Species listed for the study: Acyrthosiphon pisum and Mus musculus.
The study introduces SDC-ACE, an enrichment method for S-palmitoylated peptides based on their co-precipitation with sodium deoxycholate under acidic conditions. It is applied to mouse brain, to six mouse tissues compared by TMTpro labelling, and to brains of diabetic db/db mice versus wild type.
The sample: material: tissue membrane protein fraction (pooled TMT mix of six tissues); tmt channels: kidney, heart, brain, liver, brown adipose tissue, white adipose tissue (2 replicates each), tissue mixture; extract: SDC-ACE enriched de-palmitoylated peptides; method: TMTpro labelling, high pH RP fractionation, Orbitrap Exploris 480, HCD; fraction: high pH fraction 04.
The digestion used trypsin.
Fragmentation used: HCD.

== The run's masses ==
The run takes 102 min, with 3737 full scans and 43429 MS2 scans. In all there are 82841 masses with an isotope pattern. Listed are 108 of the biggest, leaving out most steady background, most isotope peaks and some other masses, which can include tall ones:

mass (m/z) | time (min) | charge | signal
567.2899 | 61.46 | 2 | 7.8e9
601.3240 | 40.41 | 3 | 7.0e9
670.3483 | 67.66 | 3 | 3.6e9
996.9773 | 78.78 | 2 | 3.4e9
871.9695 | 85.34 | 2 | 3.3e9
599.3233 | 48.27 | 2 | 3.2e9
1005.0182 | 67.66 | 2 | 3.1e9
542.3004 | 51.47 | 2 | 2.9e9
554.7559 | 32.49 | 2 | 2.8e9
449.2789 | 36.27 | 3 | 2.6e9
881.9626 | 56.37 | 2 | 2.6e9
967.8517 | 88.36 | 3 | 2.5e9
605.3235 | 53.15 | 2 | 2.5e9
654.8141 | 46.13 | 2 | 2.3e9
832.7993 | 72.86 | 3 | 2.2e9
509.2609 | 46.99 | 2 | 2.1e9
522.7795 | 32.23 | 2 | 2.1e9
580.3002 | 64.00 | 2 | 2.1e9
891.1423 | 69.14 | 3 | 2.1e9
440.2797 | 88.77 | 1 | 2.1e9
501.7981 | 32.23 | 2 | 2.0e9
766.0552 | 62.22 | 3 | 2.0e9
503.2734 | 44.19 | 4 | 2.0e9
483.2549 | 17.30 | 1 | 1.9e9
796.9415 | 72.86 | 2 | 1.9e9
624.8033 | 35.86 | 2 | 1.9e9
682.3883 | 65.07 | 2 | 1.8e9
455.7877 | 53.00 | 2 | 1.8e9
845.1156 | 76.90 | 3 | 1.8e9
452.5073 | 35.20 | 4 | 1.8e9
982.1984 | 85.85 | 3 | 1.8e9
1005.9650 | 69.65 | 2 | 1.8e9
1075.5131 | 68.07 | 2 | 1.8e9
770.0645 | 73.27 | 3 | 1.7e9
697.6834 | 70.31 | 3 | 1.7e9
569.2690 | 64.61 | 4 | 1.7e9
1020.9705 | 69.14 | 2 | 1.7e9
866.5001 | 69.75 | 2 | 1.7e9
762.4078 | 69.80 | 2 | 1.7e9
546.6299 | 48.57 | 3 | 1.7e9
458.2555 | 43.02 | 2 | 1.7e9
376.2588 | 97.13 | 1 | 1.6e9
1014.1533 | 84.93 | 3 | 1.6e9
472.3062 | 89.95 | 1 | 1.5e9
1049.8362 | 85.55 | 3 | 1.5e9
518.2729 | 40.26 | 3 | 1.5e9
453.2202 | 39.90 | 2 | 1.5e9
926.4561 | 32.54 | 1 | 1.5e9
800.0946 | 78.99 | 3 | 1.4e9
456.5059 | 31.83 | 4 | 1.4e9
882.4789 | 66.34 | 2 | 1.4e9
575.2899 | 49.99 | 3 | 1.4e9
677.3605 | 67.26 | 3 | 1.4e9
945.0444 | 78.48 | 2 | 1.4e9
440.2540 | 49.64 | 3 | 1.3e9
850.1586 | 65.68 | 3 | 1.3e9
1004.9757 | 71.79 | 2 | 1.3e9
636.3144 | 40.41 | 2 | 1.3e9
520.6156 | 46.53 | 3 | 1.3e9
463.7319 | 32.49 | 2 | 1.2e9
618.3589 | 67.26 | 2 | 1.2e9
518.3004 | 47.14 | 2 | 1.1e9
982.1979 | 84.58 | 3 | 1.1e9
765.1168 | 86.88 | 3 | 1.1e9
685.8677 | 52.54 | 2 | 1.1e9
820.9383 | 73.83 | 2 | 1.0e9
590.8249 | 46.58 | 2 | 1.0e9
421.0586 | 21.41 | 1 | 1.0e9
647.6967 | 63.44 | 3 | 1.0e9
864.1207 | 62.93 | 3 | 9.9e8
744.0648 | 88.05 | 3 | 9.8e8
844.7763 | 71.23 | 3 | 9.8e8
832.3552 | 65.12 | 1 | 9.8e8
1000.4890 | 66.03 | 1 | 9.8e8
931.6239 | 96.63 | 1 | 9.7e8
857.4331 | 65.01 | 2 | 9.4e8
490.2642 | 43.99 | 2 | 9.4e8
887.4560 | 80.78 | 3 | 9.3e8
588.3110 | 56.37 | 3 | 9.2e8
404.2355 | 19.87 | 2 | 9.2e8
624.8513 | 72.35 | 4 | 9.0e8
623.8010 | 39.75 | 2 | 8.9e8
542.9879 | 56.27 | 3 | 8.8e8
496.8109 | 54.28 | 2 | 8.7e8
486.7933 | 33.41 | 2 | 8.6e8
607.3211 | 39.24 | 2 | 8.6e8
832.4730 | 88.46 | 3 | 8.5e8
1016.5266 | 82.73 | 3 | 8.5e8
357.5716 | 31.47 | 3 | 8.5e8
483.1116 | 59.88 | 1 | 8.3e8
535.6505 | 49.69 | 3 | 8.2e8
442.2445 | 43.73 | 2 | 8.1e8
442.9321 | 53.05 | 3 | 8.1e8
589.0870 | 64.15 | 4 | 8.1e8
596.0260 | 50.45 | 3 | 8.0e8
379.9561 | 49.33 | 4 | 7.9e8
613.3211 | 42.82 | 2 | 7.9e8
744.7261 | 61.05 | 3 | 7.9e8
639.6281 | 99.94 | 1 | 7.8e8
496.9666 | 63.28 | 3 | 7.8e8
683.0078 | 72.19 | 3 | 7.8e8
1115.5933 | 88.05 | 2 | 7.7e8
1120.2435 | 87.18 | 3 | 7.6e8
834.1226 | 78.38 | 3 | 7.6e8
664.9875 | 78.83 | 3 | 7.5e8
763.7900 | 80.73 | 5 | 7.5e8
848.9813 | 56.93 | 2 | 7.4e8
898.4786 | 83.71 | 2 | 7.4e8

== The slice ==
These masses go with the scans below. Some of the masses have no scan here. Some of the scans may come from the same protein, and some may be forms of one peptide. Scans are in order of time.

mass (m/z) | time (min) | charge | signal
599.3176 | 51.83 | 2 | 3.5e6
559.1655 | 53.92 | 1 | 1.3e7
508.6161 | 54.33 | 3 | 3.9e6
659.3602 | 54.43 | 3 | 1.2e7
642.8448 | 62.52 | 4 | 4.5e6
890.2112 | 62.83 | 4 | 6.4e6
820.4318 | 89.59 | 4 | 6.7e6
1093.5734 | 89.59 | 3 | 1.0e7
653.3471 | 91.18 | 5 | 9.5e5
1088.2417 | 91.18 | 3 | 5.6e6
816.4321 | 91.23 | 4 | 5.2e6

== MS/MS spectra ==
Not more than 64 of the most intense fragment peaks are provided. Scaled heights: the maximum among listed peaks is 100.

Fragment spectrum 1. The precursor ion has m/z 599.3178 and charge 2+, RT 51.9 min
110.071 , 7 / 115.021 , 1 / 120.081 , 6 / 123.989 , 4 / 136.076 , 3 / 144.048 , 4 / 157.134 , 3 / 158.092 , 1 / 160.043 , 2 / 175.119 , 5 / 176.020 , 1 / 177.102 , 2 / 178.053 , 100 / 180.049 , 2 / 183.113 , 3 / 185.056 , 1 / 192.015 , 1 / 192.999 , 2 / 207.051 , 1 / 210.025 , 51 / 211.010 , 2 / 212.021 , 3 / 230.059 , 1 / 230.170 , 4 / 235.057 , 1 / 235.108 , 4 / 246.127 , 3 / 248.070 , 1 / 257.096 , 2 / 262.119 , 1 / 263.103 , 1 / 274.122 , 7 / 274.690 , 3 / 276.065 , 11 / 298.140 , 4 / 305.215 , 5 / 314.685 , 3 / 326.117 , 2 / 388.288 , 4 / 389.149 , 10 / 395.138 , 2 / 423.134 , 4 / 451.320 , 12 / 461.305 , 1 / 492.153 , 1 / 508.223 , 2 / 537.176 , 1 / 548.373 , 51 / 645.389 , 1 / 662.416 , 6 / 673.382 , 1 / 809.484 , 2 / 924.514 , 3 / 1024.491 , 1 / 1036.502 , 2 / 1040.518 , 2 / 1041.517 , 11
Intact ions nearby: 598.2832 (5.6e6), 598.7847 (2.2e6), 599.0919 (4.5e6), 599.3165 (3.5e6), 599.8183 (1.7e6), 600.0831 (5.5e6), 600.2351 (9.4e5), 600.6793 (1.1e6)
Matches:
1. LC(cam)DFNPK(tmtpro), 0.99
Fragment assignments:
110.071 , 7 unknown / 115.021 , 1 unknown / 120.081 , 6 immonium F / 123.989 , 4 unknown / 136.076 , 3 unknown / 144.048 , 4 unknown / 157.134 , 3 unknown / 158.092 , 1 unknown / 160.043 , 2 unknown / 175.119 , 5 unknown / 176.020 , 1 unknown / 177.102 , 2 unknown / 178.053 , 100 unknown / 180.049 , 2 unknown / 183.113 , 3 unknown / 185.056 , 1 unknown / 192.015 , 1 unknown / 192.999 , 2 unknown / 207.051 , 1 unknown / 210.025 , 51 unknown / 211.010 , 2 unknown / 212.021 , 3 unknown / 230.059 , 1 unknown / 230.170 , 4 unknown / 235.057 , 1 unknown / 235.108 , 4 unknown / 246.127 , 3 a2 / 248.070 , 1 unknown / 257.096 , 2 unknown / 262.119 , 1 unknown / 263.103 , 1 unknown / 274.122 , 7 b2 / 274.690 , 3 unknown / 276.065 , 11 unknown / 298.140 , 4 unknown / 305.215 , 5 tag ion / 314.685 , 3 unknown / 326.117 , 2 unknown / 388.288 , 4 unknown / 389.149 , 10 b3 / 395.138 , 2 unknown / 423.134 , 4 int. C(cam)DF / 451.320 , 12 y1 / 461.305 , 1 unknown / 492.153 , 1 unknown / 508.223 , 2 unknown / 537.176 , 1 int. C(cam)DFN / 548.373 , 51 y2 / 645.389 , 1 y3-17 / 662.416 , 6 y3 / 673.382 , 1 unknown / 809.484 , 2 y4 / 924.514 , 3 y5 / 1024.491 , 1 unknown / 1036.502 , 2 unknown / 1040.518 , 2 unknown / 1041.517 , 11 unknown

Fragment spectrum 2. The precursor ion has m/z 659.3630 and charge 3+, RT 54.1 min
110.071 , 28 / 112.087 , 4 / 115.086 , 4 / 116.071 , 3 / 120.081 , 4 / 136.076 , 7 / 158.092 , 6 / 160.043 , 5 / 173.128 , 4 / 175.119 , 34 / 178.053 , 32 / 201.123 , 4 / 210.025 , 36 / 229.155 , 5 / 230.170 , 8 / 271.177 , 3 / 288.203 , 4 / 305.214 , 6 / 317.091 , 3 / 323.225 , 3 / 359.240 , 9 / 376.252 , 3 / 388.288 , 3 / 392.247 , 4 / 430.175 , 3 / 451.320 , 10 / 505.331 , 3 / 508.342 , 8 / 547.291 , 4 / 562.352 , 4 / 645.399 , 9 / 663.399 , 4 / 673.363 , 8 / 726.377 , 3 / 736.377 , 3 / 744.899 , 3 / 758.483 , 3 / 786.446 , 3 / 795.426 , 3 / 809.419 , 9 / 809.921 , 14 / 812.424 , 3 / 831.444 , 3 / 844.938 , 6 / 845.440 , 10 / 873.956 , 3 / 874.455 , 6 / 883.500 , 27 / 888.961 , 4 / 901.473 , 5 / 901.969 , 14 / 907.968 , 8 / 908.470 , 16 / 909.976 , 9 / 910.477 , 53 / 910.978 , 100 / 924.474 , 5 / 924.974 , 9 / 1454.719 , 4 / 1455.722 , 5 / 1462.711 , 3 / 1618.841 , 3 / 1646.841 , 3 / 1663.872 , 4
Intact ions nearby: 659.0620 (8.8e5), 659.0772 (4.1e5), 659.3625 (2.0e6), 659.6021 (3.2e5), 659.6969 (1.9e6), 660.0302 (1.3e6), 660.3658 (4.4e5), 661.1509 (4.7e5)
Matches:
1. (tmtpro)-SIGTC(cam)NRPLGAGEALR, 0.99
Fragment assignments:
110.071 , 28 unknown / 112.087 , 4 immonium R-17 / 115.086 , 4 unknown / 116.071 , 3 unknown / 120.081 , 4 unknown / 136.076 , 7 unknown / 158.092 , 6 y1-17 / 160.043 , 5 unknown / 173.128 , 4 unknown / 175.119 , 34 y1 / 178.053 , 32 unknown / 201.123 , 4 unknown / 210.025 , 36 unknown / 229.155 , 5 unknown / 230.170 , 8 unknown / 271.177 , 3 y2-17 / 288.203 , 4 y2 / 305.214 , 6 tag ion / 317.091 , 3 unknown / 323.225 , 3 unknown / 359.240 , 9 y3 / 376.252 , 3 unknown / 388.288 , 3 unknown / 392.247 , 4 b1 / 430.175 , 3 unknown / 451.320 , 10 unknown / 505.331 , 3 b2 / 508.342 , 8 unknown / 547.291 , 4 b7^2 / 562.352 , 4 b3 / 645.399 , 9 unknown / 663.399 , 4 b4 / 673.363 , 8 y7 / 726.377 , 3 unknown / 736.377 , 3 y14^2 / 744.899 , 3 b12^2 / 758.483 , 3 unknown / 786.446 , 3 y8 / 795.426 , 3 unknown / 809.419 , 9 b13^2 / 809.921 , 14 b13^2+i / 812.424 , 3 unknown / 831.444 , 3 unknown / 844.938 , 6 b14^2 / 845.440 , 10 b14^2+i / 873.956 , 3 unknown / 874.455 , 6 unknown / 883.500 , 27 y9 / 888.961 , 4 unknown / 901.473 , 5 b15^2 / 901.969 , 14 unknown / 907.968 , 8 unknown / 908.470 , 16 unknown / 909.976 , 9 unknown / 910.477 , 53 unknown / 910.978 , 100 unknown / 924.474 , 5 unknown / 924.974 , 9 unknown / 1454.719 , 4 y14-17 / 1455.722 , 5 y14-17+i / 1462.711 , 3 unknown / 1618.841 , 3 unknown / 1646.841 , 3 unknown / 1663.872 , 4 unknown

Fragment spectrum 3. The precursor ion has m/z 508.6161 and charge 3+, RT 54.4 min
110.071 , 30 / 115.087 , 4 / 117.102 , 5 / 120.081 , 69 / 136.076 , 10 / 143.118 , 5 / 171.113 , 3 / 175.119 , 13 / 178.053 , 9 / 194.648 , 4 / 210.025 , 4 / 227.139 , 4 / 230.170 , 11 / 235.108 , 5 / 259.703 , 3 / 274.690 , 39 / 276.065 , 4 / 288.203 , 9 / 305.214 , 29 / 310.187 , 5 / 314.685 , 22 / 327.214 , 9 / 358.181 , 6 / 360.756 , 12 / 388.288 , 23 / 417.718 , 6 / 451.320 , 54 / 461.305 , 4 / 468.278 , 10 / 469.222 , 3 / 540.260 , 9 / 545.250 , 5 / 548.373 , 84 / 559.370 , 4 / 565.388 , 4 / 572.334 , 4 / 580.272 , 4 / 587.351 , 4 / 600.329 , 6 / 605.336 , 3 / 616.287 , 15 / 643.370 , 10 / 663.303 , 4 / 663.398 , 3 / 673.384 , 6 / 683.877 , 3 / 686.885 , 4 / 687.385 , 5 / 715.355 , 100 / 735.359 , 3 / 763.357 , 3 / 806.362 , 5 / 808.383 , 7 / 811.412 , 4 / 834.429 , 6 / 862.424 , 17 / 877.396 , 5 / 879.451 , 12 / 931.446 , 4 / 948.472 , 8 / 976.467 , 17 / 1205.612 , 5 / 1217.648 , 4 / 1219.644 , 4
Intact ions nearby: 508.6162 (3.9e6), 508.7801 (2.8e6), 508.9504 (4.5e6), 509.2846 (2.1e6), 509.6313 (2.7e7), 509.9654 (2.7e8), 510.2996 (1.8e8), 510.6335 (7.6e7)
Relative to scan 1, the neutral mass is about 326.21 Da heavier. Shared peaks include scan 1's y1 and y2. Shifted by that mass: that scan's b2 to 600.329 (b5 here), b3 to 715.355 (b6 here).
Matches:
1. VARLC(cam)DFNPK(tmtpro), 0.99
Fragment assignments:
110.071 , 30 unknown / 115.087 , 4 unknown / 117.102 , 5 unknown / 120.081 , 69 immonium F / 136.076 , 10 unknown / 143.118 , 5 a2 / 171.113 , 3 b2 / 175.119 , 13 unknown / 178.053 , 9 unknown / 194.648 , 4 unknown / 210.025 , 4 unknown / 227.139 , 4 unknown / 230.170 , 11 unknown / 235.108 , 5 unknown / 259.703 , 3 unknown / 274.690 , 39 y2^2 / 276.065 , 4 int. C(cam)D / 288.203 , 9 unknown / 305.214 , 29 tag ion / 310.187 , 5 b3-17 / 314.685 , 22 unknown / 327.214 , 9 b3 / 358.181 , 6 b6^2 / 360.756 , 12 unknown / 388.288 , 23 unknown / 417.718 , 6 unknown / 451.320 , 54 y1 / 461.305 , 4 unknown / 468.278 , 10 unknown / 469.222 , 3 unknown / 540.260 , 9 unknown / 545.250 , 5 int. RLC(cam)D / 548.373 , 84 y2 / 559.370 , 4 unknown / 565.388 , 4 unknown / 572.334 , 4 a5 / 580.272 , 4 unknown / 587.351 , 4 unknown / 600.329 , 6 b5 / 605.336 , 3 unknown / 616.287 , 15 unknown / 643.370 , 10 unknown / 663.303 , 4 unknown / 663.398 , 3 unknown / 673.384 , 6 unknown / 683.877 , 3 unknown / 686.885 , 4 unknown / 687.385 , 5 unknown / 715.355 , 100 b6 / 735.359 , 3 unknown / 763.357 , 3 unknown / 806.362 , 5 unknown / 808.383 , 7 unknown / 811.412 , 4 unknown / 834.429 , 6 a7 / 862.424 , 17 b7 / 877.396 , 5 unknown / 879.451 , 12 unknown / 931.446 , 4 unknown / 948.472 , 8 a8 / 976.467 , 17 b8 / 1205.612 , 5 unknown / 1217.648 , 4 unknown / 1219.644 , 4 unknown

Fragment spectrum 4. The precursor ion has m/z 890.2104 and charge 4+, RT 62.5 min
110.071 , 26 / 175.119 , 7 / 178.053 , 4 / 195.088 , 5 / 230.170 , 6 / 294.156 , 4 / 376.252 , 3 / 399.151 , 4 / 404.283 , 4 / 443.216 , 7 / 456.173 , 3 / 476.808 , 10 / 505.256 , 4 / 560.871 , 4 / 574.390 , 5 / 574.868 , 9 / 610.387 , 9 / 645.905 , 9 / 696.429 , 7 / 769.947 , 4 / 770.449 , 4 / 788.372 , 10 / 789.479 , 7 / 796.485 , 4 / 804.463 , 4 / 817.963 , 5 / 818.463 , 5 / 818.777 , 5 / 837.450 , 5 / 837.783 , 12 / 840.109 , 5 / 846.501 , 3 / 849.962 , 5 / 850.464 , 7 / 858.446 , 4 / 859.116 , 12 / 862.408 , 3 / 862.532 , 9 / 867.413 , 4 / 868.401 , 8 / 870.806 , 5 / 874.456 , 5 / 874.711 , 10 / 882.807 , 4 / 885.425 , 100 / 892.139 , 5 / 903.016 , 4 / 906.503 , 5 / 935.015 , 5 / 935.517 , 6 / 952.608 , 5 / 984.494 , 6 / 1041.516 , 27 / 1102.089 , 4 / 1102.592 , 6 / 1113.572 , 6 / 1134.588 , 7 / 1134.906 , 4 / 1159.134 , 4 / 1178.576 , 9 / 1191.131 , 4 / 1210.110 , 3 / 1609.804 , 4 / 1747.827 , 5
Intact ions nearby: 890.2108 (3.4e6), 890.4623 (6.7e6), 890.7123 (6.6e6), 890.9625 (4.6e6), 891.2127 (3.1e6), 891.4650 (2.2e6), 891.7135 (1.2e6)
Matches:
1. (tmtpro)-ASGK(tmtpro)PVAATM(ox)C(cam)IGPEGDLHGVPPGEC(cam)AVR, 0.99
Fragment assignments:
110.071 , 26 immonium H / 175.119 , 7 y1 / 178.053 , 4 unknown / 195.088 , 5 int. HG / 230.170 , 6 unknown / 294.156 , 4 int. HGV / 376.252 , 3 b1 / 399.151 , 4 int. PEGD / 404.283 , 4 unknown / 443.216 , 7 y8^2 / 456.173 , 3 unknown / 476.808 , 10 b4^2 / 505.256 , 4 y4 / 560.871 , 4 unknown / 574.390 , 5 unknown / 574.868 , 9 b6^2 / 610.387 , 9 b7^2 / 645.905 , 9 b8^2 / 696.429 , 7 b9^2 / 769.947 , 4 b10^2 / 770.449 , 4 b10^2+i / 788.372 , 10 y7 / 789.479 , 7 unknown / 796.485 , 4 unknown / 804.463 , 4 unknown / 817.963 , 5 unknown / 818.463 , 5 unknown / 818.777 , 5 unknown / 837.450 , 5 unknown / 837.783 , 12 unknown / 840.109 , 5 unknown / 846.501 , 3 unknown / 849.962 , 5 b11^2 / 850.464 , 7 b11^2+i / 858.446 , 4 unknown / 859.116 , 12 unknown / 862.408 , 3 unknown / 862.532 , 9 unknown / 867.413 , 4 y8-18 / 868.401 , 8 y8-17 / 870.806 , 5 unknown / 874.456 , 5 unknown / 874.711 , 10 unknown / 882.807 , 4 unknown / 885.425 , 100 y8 / 892.139 , 5 unknown / 903.016 , 4 unknown / 906.503 , 5 b12^2 / 935.015 , 5 b13^2 / 935.517 , 6 b13^2+i / 952.608 , 5 b4 / 984.494 , 6 y9 / 1041.516 , 27 y10 / 1102.089 , 4 unknown / 1102.592 , 6 unknown / 1113.572 , 6 unknown / 1134.588 , 7 unknown / 1134.906 , 4 unknown / 1159.134 , 4 unknown / 1178.576 , 9 y11 / 1191.131 , 4 unknown / 1210.110 , 3 unknown / 1609.804 , 4 unknown / 1747.827 , 5 unknown

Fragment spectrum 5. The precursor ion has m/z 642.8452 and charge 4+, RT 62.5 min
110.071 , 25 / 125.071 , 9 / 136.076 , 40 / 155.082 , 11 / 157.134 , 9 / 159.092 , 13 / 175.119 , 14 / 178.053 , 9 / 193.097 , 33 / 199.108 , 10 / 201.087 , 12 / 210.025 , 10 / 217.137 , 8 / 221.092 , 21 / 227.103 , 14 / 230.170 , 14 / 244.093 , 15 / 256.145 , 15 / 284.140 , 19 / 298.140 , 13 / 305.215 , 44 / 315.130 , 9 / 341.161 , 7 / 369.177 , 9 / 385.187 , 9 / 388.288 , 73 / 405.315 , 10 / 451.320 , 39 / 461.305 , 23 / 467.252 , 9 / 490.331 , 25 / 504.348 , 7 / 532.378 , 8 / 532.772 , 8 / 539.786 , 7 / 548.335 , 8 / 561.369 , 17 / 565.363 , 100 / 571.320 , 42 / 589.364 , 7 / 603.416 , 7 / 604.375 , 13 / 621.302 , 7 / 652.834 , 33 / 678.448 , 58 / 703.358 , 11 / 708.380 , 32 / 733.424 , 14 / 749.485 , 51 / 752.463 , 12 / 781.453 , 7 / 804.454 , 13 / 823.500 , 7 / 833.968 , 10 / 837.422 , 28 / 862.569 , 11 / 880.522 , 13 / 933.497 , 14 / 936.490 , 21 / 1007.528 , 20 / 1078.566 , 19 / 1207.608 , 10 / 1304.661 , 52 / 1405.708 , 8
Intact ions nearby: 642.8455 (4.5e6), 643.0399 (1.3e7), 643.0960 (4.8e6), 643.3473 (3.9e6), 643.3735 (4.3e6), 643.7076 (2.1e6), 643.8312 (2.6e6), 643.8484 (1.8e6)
Matches:
1. GYVK(tmtpro)AGPWTPEAAVEHPEAVR, 0.99
Fragment assignments:
110.071 , 25 immonium H / 125.071 , 9 unknown / 136.076 , 40 immonium Y / 155.082 , 11 unknown / 157.134 , 9 unknown / 159.092 , 13 immonium W / 175.119 , 14 y1 / 178.053 , 9 unknown / 193.097 , 33 a2 / 199.108 , 10 unknown / 201.087 , 12 unknown / 210.025 , 10 unknown / 217.137 , 8 unknown / 221.092 , 21 b2 / 227.103 , 14 unknown / 230.170 , 14 unknown / 244.093 , 15 unknown / 256.145 , 15 unknown / 284.140 , 19 unknown / 298.140 , 13 int. PEA / 305.215 , 44 tag ion / 315.130 , 9 unknown / 341.161 , 7 int. GPW / 369.177 , 9 int. PEAA / 385.187 , 9 int. PWT / 388.288 , 73 unknown / 405.315 , 10 unknown / 451.320 , 39 unknown / 461.305 , 23 unknown / 467.252 , 9 unknown / 490.331 , 25 unknown / 504.348 , 7 unknown / 532.378 , 8 unknown / 532.772 , 8 unknown / 539.786 , 7 y10^2 / 548.335 , 8 unknown / 561.369 , 17 int. K(tmtpro)AG / 565.363 , 100 unknown / 571.320 , 42 y5 / 589.364 , 7 unknown / 603.416 , 7 int. VK(tmtpro)A / 604.375 , 13 unknown / 621.302 , 7 unknown / 652.834 , 33 y12^2 / 678.448 , 58 unknown / 703.358 , 11 y13^2 / 708.380 , 32 y6 / 733.424 , 14 unknown / 749.485 , 51 unknown / 752.463 , 12 b4 / 781.453 , 7 unknown / 804.454 , 13 unknown / 823.500 , 7 b5 / 833.968 , 10 unknown / 837.422 , 28 y7 / 862.569 , 11 unknown / 880.522 , 13 b6 / 933.497 , 14 unknown / 936.490 , 21 y8 / 1007.528 , 20 y9 / 1078.566 , 19 y10 / 1207.608 , 10 y11 / 1304.661 , 52 y12 / 1405.708 , 8 y13

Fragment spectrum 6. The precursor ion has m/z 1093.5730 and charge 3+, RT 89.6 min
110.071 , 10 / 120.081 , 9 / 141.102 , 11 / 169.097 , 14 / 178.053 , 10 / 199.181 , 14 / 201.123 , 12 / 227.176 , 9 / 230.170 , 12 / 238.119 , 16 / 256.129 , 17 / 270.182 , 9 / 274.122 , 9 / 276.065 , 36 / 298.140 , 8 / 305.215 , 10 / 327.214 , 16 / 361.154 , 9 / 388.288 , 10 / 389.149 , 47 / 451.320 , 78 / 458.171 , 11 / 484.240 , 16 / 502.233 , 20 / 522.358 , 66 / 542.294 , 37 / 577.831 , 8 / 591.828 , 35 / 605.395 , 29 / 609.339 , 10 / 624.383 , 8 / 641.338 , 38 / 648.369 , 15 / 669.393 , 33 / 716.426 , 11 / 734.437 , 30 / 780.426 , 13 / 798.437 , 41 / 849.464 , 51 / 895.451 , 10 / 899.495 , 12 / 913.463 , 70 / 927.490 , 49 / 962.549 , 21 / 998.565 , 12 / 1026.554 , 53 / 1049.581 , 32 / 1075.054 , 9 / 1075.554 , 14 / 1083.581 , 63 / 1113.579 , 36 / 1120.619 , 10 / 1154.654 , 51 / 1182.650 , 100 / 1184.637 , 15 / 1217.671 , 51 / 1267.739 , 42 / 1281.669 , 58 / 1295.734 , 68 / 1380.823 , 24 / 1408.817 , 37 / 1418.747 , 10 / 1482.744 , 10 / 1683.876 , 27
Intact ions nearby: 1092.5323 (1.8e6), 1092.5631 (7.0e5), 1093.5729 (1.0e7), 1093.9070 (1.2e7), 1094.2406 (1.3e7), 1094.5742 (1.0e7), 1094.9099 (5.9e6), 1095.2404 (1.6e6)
Matches:
1. LGRPSLSSEVGVIIC(cam)DISNPASLDEM(ox)AK(tmtpro), 0.99
Fragment assignments:
110.071 , 10 unknown / 120.081 , 9 unknown / 141.102 , 11 int. PA-28 / 169.097 , 14 int. PA / 178.053 , 10 unknown / 199.181 , 14 int. II-28 / 201.123 , 12 int. SL / 227.176 , 9 int. II / 230.170 , 12 unknown / 238.119 , 16 int. PAS-18 / 256.129 , 17 int. PAS / 270.182 , 9 int. GVI / 274.122 , 9 int. IC(cam) / 276.065 , 36 int. C(cam)D / 298.140 , 8 unknown / 305.215 , 10 tag ion / 327.214 , 16 b3 / 361.154 , 9 unknown / 388.288 , 10 unknown / 389.149 , 47 int. IC(cam)D / 451.320 , 78 y1 / 458.171 , 11 unknown / 484.240 , 16 int. PASLD / 502.233 , 20 int. IIC(cam)D / 522.358 , 66 y2 / 542.294 , 37 b11^2 / 577.831 , 8 unknown / 591.828 , 35 b12^2 / 605.395 , 29 y3-64 / 609.339 , 10 y9-64^2 / 624.383 , 8 b6 / 641.338 , 38 y9^2 / 648.369 , 15 b13^2 / 669.393 , 33 y3 / 716.426 , 11 unknown / 734.437 , 30 y4-64 / 780.426 , 13 y4-18 / 798.437 , 41 unknown / 849.464 , 51 y5-64 / 895.451 , 10 y5-18 / 899.495 , 12 a9 / 913.463 , 70 y5 / 927.490 , 49 b9 / 962.549 , 21 y6-64 / 998.565 , 12 a10 / 1026.554 , 53 b10 / 1049.581 , 32 y7-64 / 1075.054 , 9 b21-17^2 / 1075.554 , 14 b21-17^2+i / 1083.581 , 63 b11 / 1113.579 , 36 y7 / 1120.619 , 10 y8-64 / 1154.654 , 51 a12 / 1182.650 , 100 b12 / 1184.637 , 15 unknown / 1217.671 , 51 y9-64 / 1267.739 , 42 a13 / 1281.669 , 58 y9 / 1295.734 , 68 b13 / 1380.823 , 24 a14 / 1408.817 , 37 b14 / 1418.747 , 10 y11-64 / 1482.744 , 10 y11 / 1683.876 , 27 b16

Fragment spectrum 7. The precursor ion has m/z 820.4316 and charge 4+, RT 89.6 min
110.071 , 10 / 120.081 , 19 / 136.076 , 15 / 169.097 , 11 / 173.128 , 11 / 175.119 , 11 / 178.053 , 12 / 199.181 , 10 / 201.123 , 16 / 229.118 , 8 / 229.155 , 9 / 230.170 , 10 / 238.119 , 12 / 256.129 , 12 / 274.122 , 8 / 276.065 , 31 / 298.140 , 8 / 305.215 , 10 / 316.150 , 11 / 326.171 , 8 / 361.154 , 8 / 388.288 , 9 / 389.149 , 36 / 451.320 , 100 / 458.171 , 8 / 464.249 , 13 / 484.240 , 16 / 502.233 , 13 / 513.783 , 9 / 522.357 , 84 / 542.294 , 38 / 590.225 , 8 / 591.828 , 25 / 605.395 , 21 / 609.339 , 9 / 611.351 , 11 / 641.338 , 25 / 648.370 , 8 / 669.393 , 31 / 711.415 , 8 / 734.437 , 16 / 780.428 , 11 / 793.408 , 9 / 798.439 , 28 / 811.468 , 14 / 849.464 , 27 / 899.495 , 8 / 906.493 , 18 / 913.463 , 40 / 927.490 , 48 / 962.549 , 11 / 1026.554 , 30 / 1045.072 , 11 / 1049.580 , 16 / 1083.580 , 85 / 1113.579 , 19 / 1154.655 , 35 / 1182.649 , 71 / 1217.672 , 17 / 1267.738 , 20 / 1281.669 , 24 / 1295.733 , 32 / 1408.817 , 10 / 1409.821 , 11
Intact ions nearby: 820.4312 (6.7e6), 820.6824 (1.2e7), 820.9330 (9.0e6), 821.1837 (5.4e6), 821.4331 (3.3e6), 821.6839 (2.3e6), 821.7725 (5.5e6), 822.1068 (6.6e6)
Same neutral mass as scan 6, in a different charge state and at about the same time. The peaks in common include scan 6's b14, y1, y2, y3, y5, y7, y9 and y9^2.
Matches:
1. LGRPSLSSEVGVIIC(cam)DISNPASLDEM(ox)AK(tmtpro), 0.99
Fragment assignments:
110.071 , 10 unknown / 120.081 , 19 unknown / 136.076 , 15 unknown / 169.097 , 11 int. PA / 173.128 , 11 int. SL-28 / 175.119 , 11 unknown / 178.053 , 12 unknown / 199.181 , 10 unknown / 201.123 , 16 int. SL / 229.118 , 8 int. EV / 229.155 , 9 unknown / 230.170 , 10 unknown / 238.119 , 12 int. PAS-18 / 256.129 , 12 int. PAS / 274.122 , 8 int. IC(cam) / 276.065 , 31 int. C(cam)D / 298.140 , 8 int. SEV-18 / 305.215 , 10 tag ion / 316.150 , 11 int. SEV / 326.171 , 8 unknown / 361.154 , 8 unknown / 388.288 , 9 unknown / 389.149 , 36 int. IC(cam)D / 451.320 , 100 y1 / 458.171 , 8 unknown / 464.249 , 13 b9^2 / 484.240 , 16 int. PASLD / 502.233 , 13 int. IIC(cam)D / 513.783 , 9 b10^2 / 522.357 , 84 y2 / 542.294 , 38 b11^2 / 590.225 , 8 unknown / 591.828 , 25 b12^2 / 605.395 , 21 y3-64 / 609.339 , 9 y9-64^2 / 611.351 , 11 unknown / 641.338 , 25 y9^2 / 648.370 , 8 b13^2 / 669.393 , 31 y3 / 711.415 , 8 b7 / 734.437 , 16 y4-64 / 780.428 , 11 y4-18 / 793.408 , 9 unknown / 798.439 , 28 unknown / 811.468 , 14 unknown / 849.464 , 27 y5-64 / 899.495 , 8 a9 / 906.493 , 18 unknown / 913.463 , 40 y5 / 927.490 , 48 b9 / 962.549 , 11 y6-64 / 1026.554 , 30 b10 / 1045.072 , 11 unknown / 1049.580 , 16 y7-64 / 1083.580 , 85 b11 / 1113.579 , 19 y7 / 1154.655 , 35 a12 / 1182.649 , 71 b12 / 1217.672 , 17 y9-64 / 1267.738 , 20 a13 / 1281.669 , 24 y9 / 1295.733 , 32 b13 / 1408.817 , 10 b14 / 1409.821 , 11 b14+i

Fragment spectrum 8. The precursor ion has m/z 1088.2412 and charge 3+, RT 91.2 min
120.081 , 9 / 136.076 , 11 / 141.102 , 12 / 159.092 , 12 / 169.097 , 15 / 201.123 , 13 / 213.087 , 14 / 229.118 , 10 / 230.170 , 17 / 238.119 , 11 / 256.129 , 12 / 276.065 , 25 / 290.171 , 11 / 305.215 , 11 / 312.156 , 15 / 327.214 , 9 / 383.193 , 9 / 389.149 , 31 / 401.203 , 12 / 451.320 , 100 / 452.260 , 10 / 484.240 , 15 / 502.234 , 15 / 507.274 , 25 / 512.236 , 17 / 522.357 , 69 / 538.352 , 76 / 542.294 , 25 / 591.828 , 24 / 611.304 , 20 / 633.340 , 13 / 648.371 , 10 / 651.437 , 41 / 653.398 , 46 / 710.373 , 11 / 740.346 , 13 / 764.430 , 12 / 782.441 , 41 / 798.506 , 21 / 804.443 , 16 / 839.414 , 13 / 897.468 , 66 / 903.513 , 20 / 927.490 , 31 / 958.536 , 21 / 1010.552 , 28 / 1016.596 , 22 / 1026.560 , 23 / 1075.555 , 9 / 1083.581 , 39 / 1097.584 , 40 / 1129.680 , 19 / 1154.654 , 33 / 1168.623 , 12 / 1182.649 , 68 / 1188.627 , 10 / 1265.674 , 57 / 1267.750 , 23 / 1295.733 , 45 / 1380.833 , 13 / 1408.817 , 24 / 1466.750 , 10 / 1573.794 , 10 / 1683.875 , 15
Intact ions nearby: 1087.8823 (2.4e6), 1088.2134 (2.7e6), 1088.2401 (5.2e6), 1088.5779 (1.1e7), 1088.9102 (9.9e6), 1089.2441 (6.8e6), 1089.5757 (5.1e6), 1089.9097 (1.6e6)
Relative to scan 6, the neutral mass is about 16.00 Da lighter. The peaks in common include that scan's b12, b12^2, b13, b13^2, b14, b16, y1 and y2. Moved by the same mass, divided by the ion's charge: that scan's y3 to 653.398, y5 to 897.468, y7 to 1097.584, y9 to 1265.674, y9^2 to 633.340.
Matches:
1. LGRPSLSSEVGVIIC(cam)DISNPASLDEMAK(tmtpro), 0.99
Fragment assignments:
120.081 , 9 unknown / 136.076 , 11 unknown / 141.102 , 12 int. PA-28 / 159.092 , 12 unknown / 169.097 , 15 int. PA / 201.123 , 13 int. SL / 213.087 , 14 unknown / 229.118 , 10 int. EV / 230.170 , 17 unknown / 238.119 , 11 int. PAS-18 / 256.129 , 12 int. PAS / 276.065 , 25 int. C(cam)D / 290.171 , 11 unknown / 305.215 , 11 tag ion / 312.156 , 15 unknown / 327.214 , 9 b3 / 383.193 , 9 unknown / 389.149 , 31 int. IC(cam)D / 401.203 , 12 unknown / 451.320 , 100 y1 / 452.260 , 10 unknown / 484.240 , 15 int. PASLD / 502.234 , 15 int. IIC(cam)D / 507.274 , 25 unknown / 512.236 , 17 unknown / 522.357 , 69 y2 / 538.352 , 76 unknown / 542.294 , 25 b11^2 / 591.828 , 24 b12^2 / 611.304 , 20 unknown / 633.340 , 13 y9^2 / 648.371 , 10 b13^2 / 651.437 , 41 unknown / 653.398 , 46 y3 / 710.373 , 11 unknown / 740.346 , 13 unknown / 764.430 , 12 y4-18 / 782.441 , 41 y4 / 798.506 , 21 unknown / 804.443 , 16 unknown / 839.414 , 13 y13-17^2 / 897.468 , 66 y5 / 903.513 , 20 unknown / 927.490 , 31 b9 / 958.536 , 21 unknown / 1010.552 , 28 y6 / 1016.596 , 22 unknown / 1026.560 , 23 b10 / 1075.555 , 9 unknown / 1083.581 , 39 b11 / 1097.584 , 40 y7 / 1129.680 , 19 unknown / 1154.654 , 33 a12 / 1168.623 , 12 y8 / 1182.649 , 68 b12 / 1188.627 , 10 unknown / 1265.674 , 57 y9 / 1267.750 , 23 unknown / 1295.733 , 45 b13 / 1380.833 , 13 unknown / 1408.817 , 24 b14 / 1466.750 , 10 y11 / 1573.794 , 10 unknown / 1683.875 , 15 b16

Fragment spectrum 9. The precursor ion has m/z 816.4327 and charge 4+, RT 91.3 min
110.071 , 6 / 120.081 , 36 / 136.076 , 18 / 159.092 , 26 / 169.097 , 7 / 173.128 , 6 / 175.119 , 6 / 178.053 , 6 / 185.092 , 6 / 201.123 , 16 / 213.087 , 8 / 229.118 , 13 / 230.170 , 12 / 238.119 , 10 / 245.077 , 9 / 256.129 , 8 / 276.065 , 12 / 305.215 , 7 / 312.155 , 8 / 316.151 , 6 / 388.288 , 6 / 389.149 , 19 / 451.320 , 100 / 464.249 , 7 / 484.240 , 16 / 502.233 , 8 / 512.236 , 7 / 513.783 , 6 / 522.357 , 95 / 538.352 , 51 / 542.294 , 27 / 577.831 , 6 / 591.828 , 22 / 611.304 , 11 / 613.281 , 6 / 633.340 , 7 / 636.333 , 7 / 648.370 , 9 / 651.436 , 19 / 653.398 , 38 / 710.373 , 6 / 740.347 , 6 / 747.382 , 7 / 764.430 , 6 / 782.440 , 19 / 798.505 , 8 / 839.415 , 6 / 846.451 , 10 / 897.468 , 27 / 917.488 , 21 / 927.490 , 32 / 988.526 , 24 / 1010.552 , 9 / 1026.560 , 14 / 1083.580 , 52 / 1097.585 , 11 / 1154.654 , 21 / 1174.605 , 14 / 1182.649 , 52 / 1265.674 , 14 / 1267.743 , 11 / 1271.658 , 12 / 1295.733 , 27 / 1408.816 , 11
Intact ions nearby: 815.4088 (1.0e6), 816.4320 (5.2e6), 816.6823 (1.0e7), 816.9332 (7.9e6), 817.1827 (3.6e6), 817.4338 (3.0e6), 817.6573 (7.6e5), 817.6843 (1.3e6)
The same neutral mass as scan 8, in a different charge state and at about the same time. Recurring here: that scan's y2, y3, y4, y5, y6, y7, y9 and y9^2.
Matches:
1. LGRPSLSSEVGVIIC(cam)DISNPASLDEMAK(tmtpro), 0.99
Fragment assignments:
110.071 , 6 unknown / 120.081 , 36 unknown / 136.076 , 18 unknown / 159.092 , 26 unknown / 169.097 , 7 int. PA / 173.128 , 6 int. SL-28 / 175.119 , 6 unknown / 178.053 , 6 unknown / 185.092 , 6 int. PS / 201.123 , 16 int. SL / 213.087 , 8 unknown / 229.118 , 13 int. EV / 230.170 , 12 unknown / 238.119 , 10 int. PAS-18 / 245.077 , 9 int. DE / 256.129 , 8 int. PAS / 276.065 , 12 int. C(cam)D / 305.215 , 7 tag ion / 312.155 , 8 unknown / 316.151 , 6 int. SEV / 388.288 , 6 unknown / 389.149 , 19 int. IC(cam)D / 451.320 , 100 y1 / 464.249 , 7 b9^2 / 484.240 , 16 int. PASLD / 502.233 , 8 int. IIC(cam)D / 512.236 , 7 unknown / 513.783 , 6 b10^2 / 522.357 , 95 y2 / 538.352 , 51 unknown / 542.294 , 27 b11^2 / 577.831 , 6 unknown / 591.828 , 22 b12^2 / 611.304 , 11 unknown / 613.281 , 6 int. PASLDE / 633.340 , 7 y9^2 / 636.333 , 7 unknown / 648.370 , 9 b13^2 / 651.436 , 19 unknown / 653.398 , 38 y3 / 710.373 , 6 unknown / 740.347 , 6 unknown / 747.382 , 7 unknown / 764.430 , 6 y4-18 / 782.440 , 19 y4 / 798.505 , 8 unknown / 839.415 , 6 y13-17^2 / 846.451 , 10 unknown / 897.468 , 27 y5 / 917.488 , 21 unknown / 927.490 , 32 b9 / 988.526 , 24 unknown / 1010.552 , 9 y6 / 1026.560 , 14 b10 / 1083.580 , 52 b11 / 1097.585 , 11 y7 / 1154.654 , 21 a12 / 1174.605 , 14 unknown / 1182.649 , 52 b12 / 1265.674 , 14 y9 / 1267.743 , 11 a13 / 1271.658 , 12 unknown / 1295.733 , 27 b13 / 1408.816 , 11 b14

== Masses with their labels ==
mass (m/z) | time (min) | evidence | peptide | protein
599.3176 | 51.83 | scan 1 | LC(cam)DFNPK(tmtpro) | Clta (or a close relative)
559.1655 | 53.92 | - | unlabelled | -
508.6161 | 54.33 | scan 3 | VARLC(cam)DFNPK(tmtpro) | Clta
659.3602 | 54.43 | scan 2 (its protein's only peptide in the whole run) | (tmtpro)-SIGTC(cam)NRPLGAGEALR | Strbp (rests on one peptide)
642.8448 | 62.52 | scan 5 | GYVK(tmtpro)AGPWTPEAAVEHPEAVR | Bhmt
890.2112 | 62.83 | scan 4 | (tmtpro)-ASGK(tmtpro)PVAATM(ox)C(cam)IGPEGDLHGVPPGEC(cam)AVR | Bhmt
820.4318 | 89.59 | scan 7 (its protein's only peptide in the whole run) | LGRPSLSSEVGVIIC(cam)DISNPASLDEM(ox)AK(tmtpro) | Sccpdh (rests on one peptide)
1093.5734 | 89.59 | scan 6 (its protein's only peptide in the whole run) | LGRPSLSSEVGVIIC(cam)DISNPASLDEM(ox)AK(tmtpro) | Sccpdh (rests on one peptide)
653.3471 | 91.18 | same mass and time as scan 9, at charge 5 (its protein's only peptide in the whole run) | LGRPSLSSEVGVIIC(cam)DISNPASLDEMAK(tmtpro) | Sccpdh (rests on one peptide)
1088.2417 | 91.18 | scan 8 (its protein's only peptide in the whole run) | LGRPSLSSEVGVIIC(cam)DISNPASLDEMAK(tmtpro) | Sccpdh (rests on one peptide)
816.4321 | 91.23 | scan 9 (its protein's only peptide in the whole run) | LGRPSLSSEVGVIIC(cam)DISNPASLDEMAK(tmtpro) | Sccpdh (rests on one peptide)

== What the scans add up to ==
- Scans 1 and 3: 2 peptides of Clathrin light chain A (Clta, O08585). These scans cover residues 201-210 of its 235 residues. 1 of the peptides could also come from a close relative.
- Scans 4 and 5: 2 peptides of Betaine--homocysteine S-methyltransferase 1 (Bhmt, O35490). These scans cover residues 37-57 and 176-204 of its 407 residues.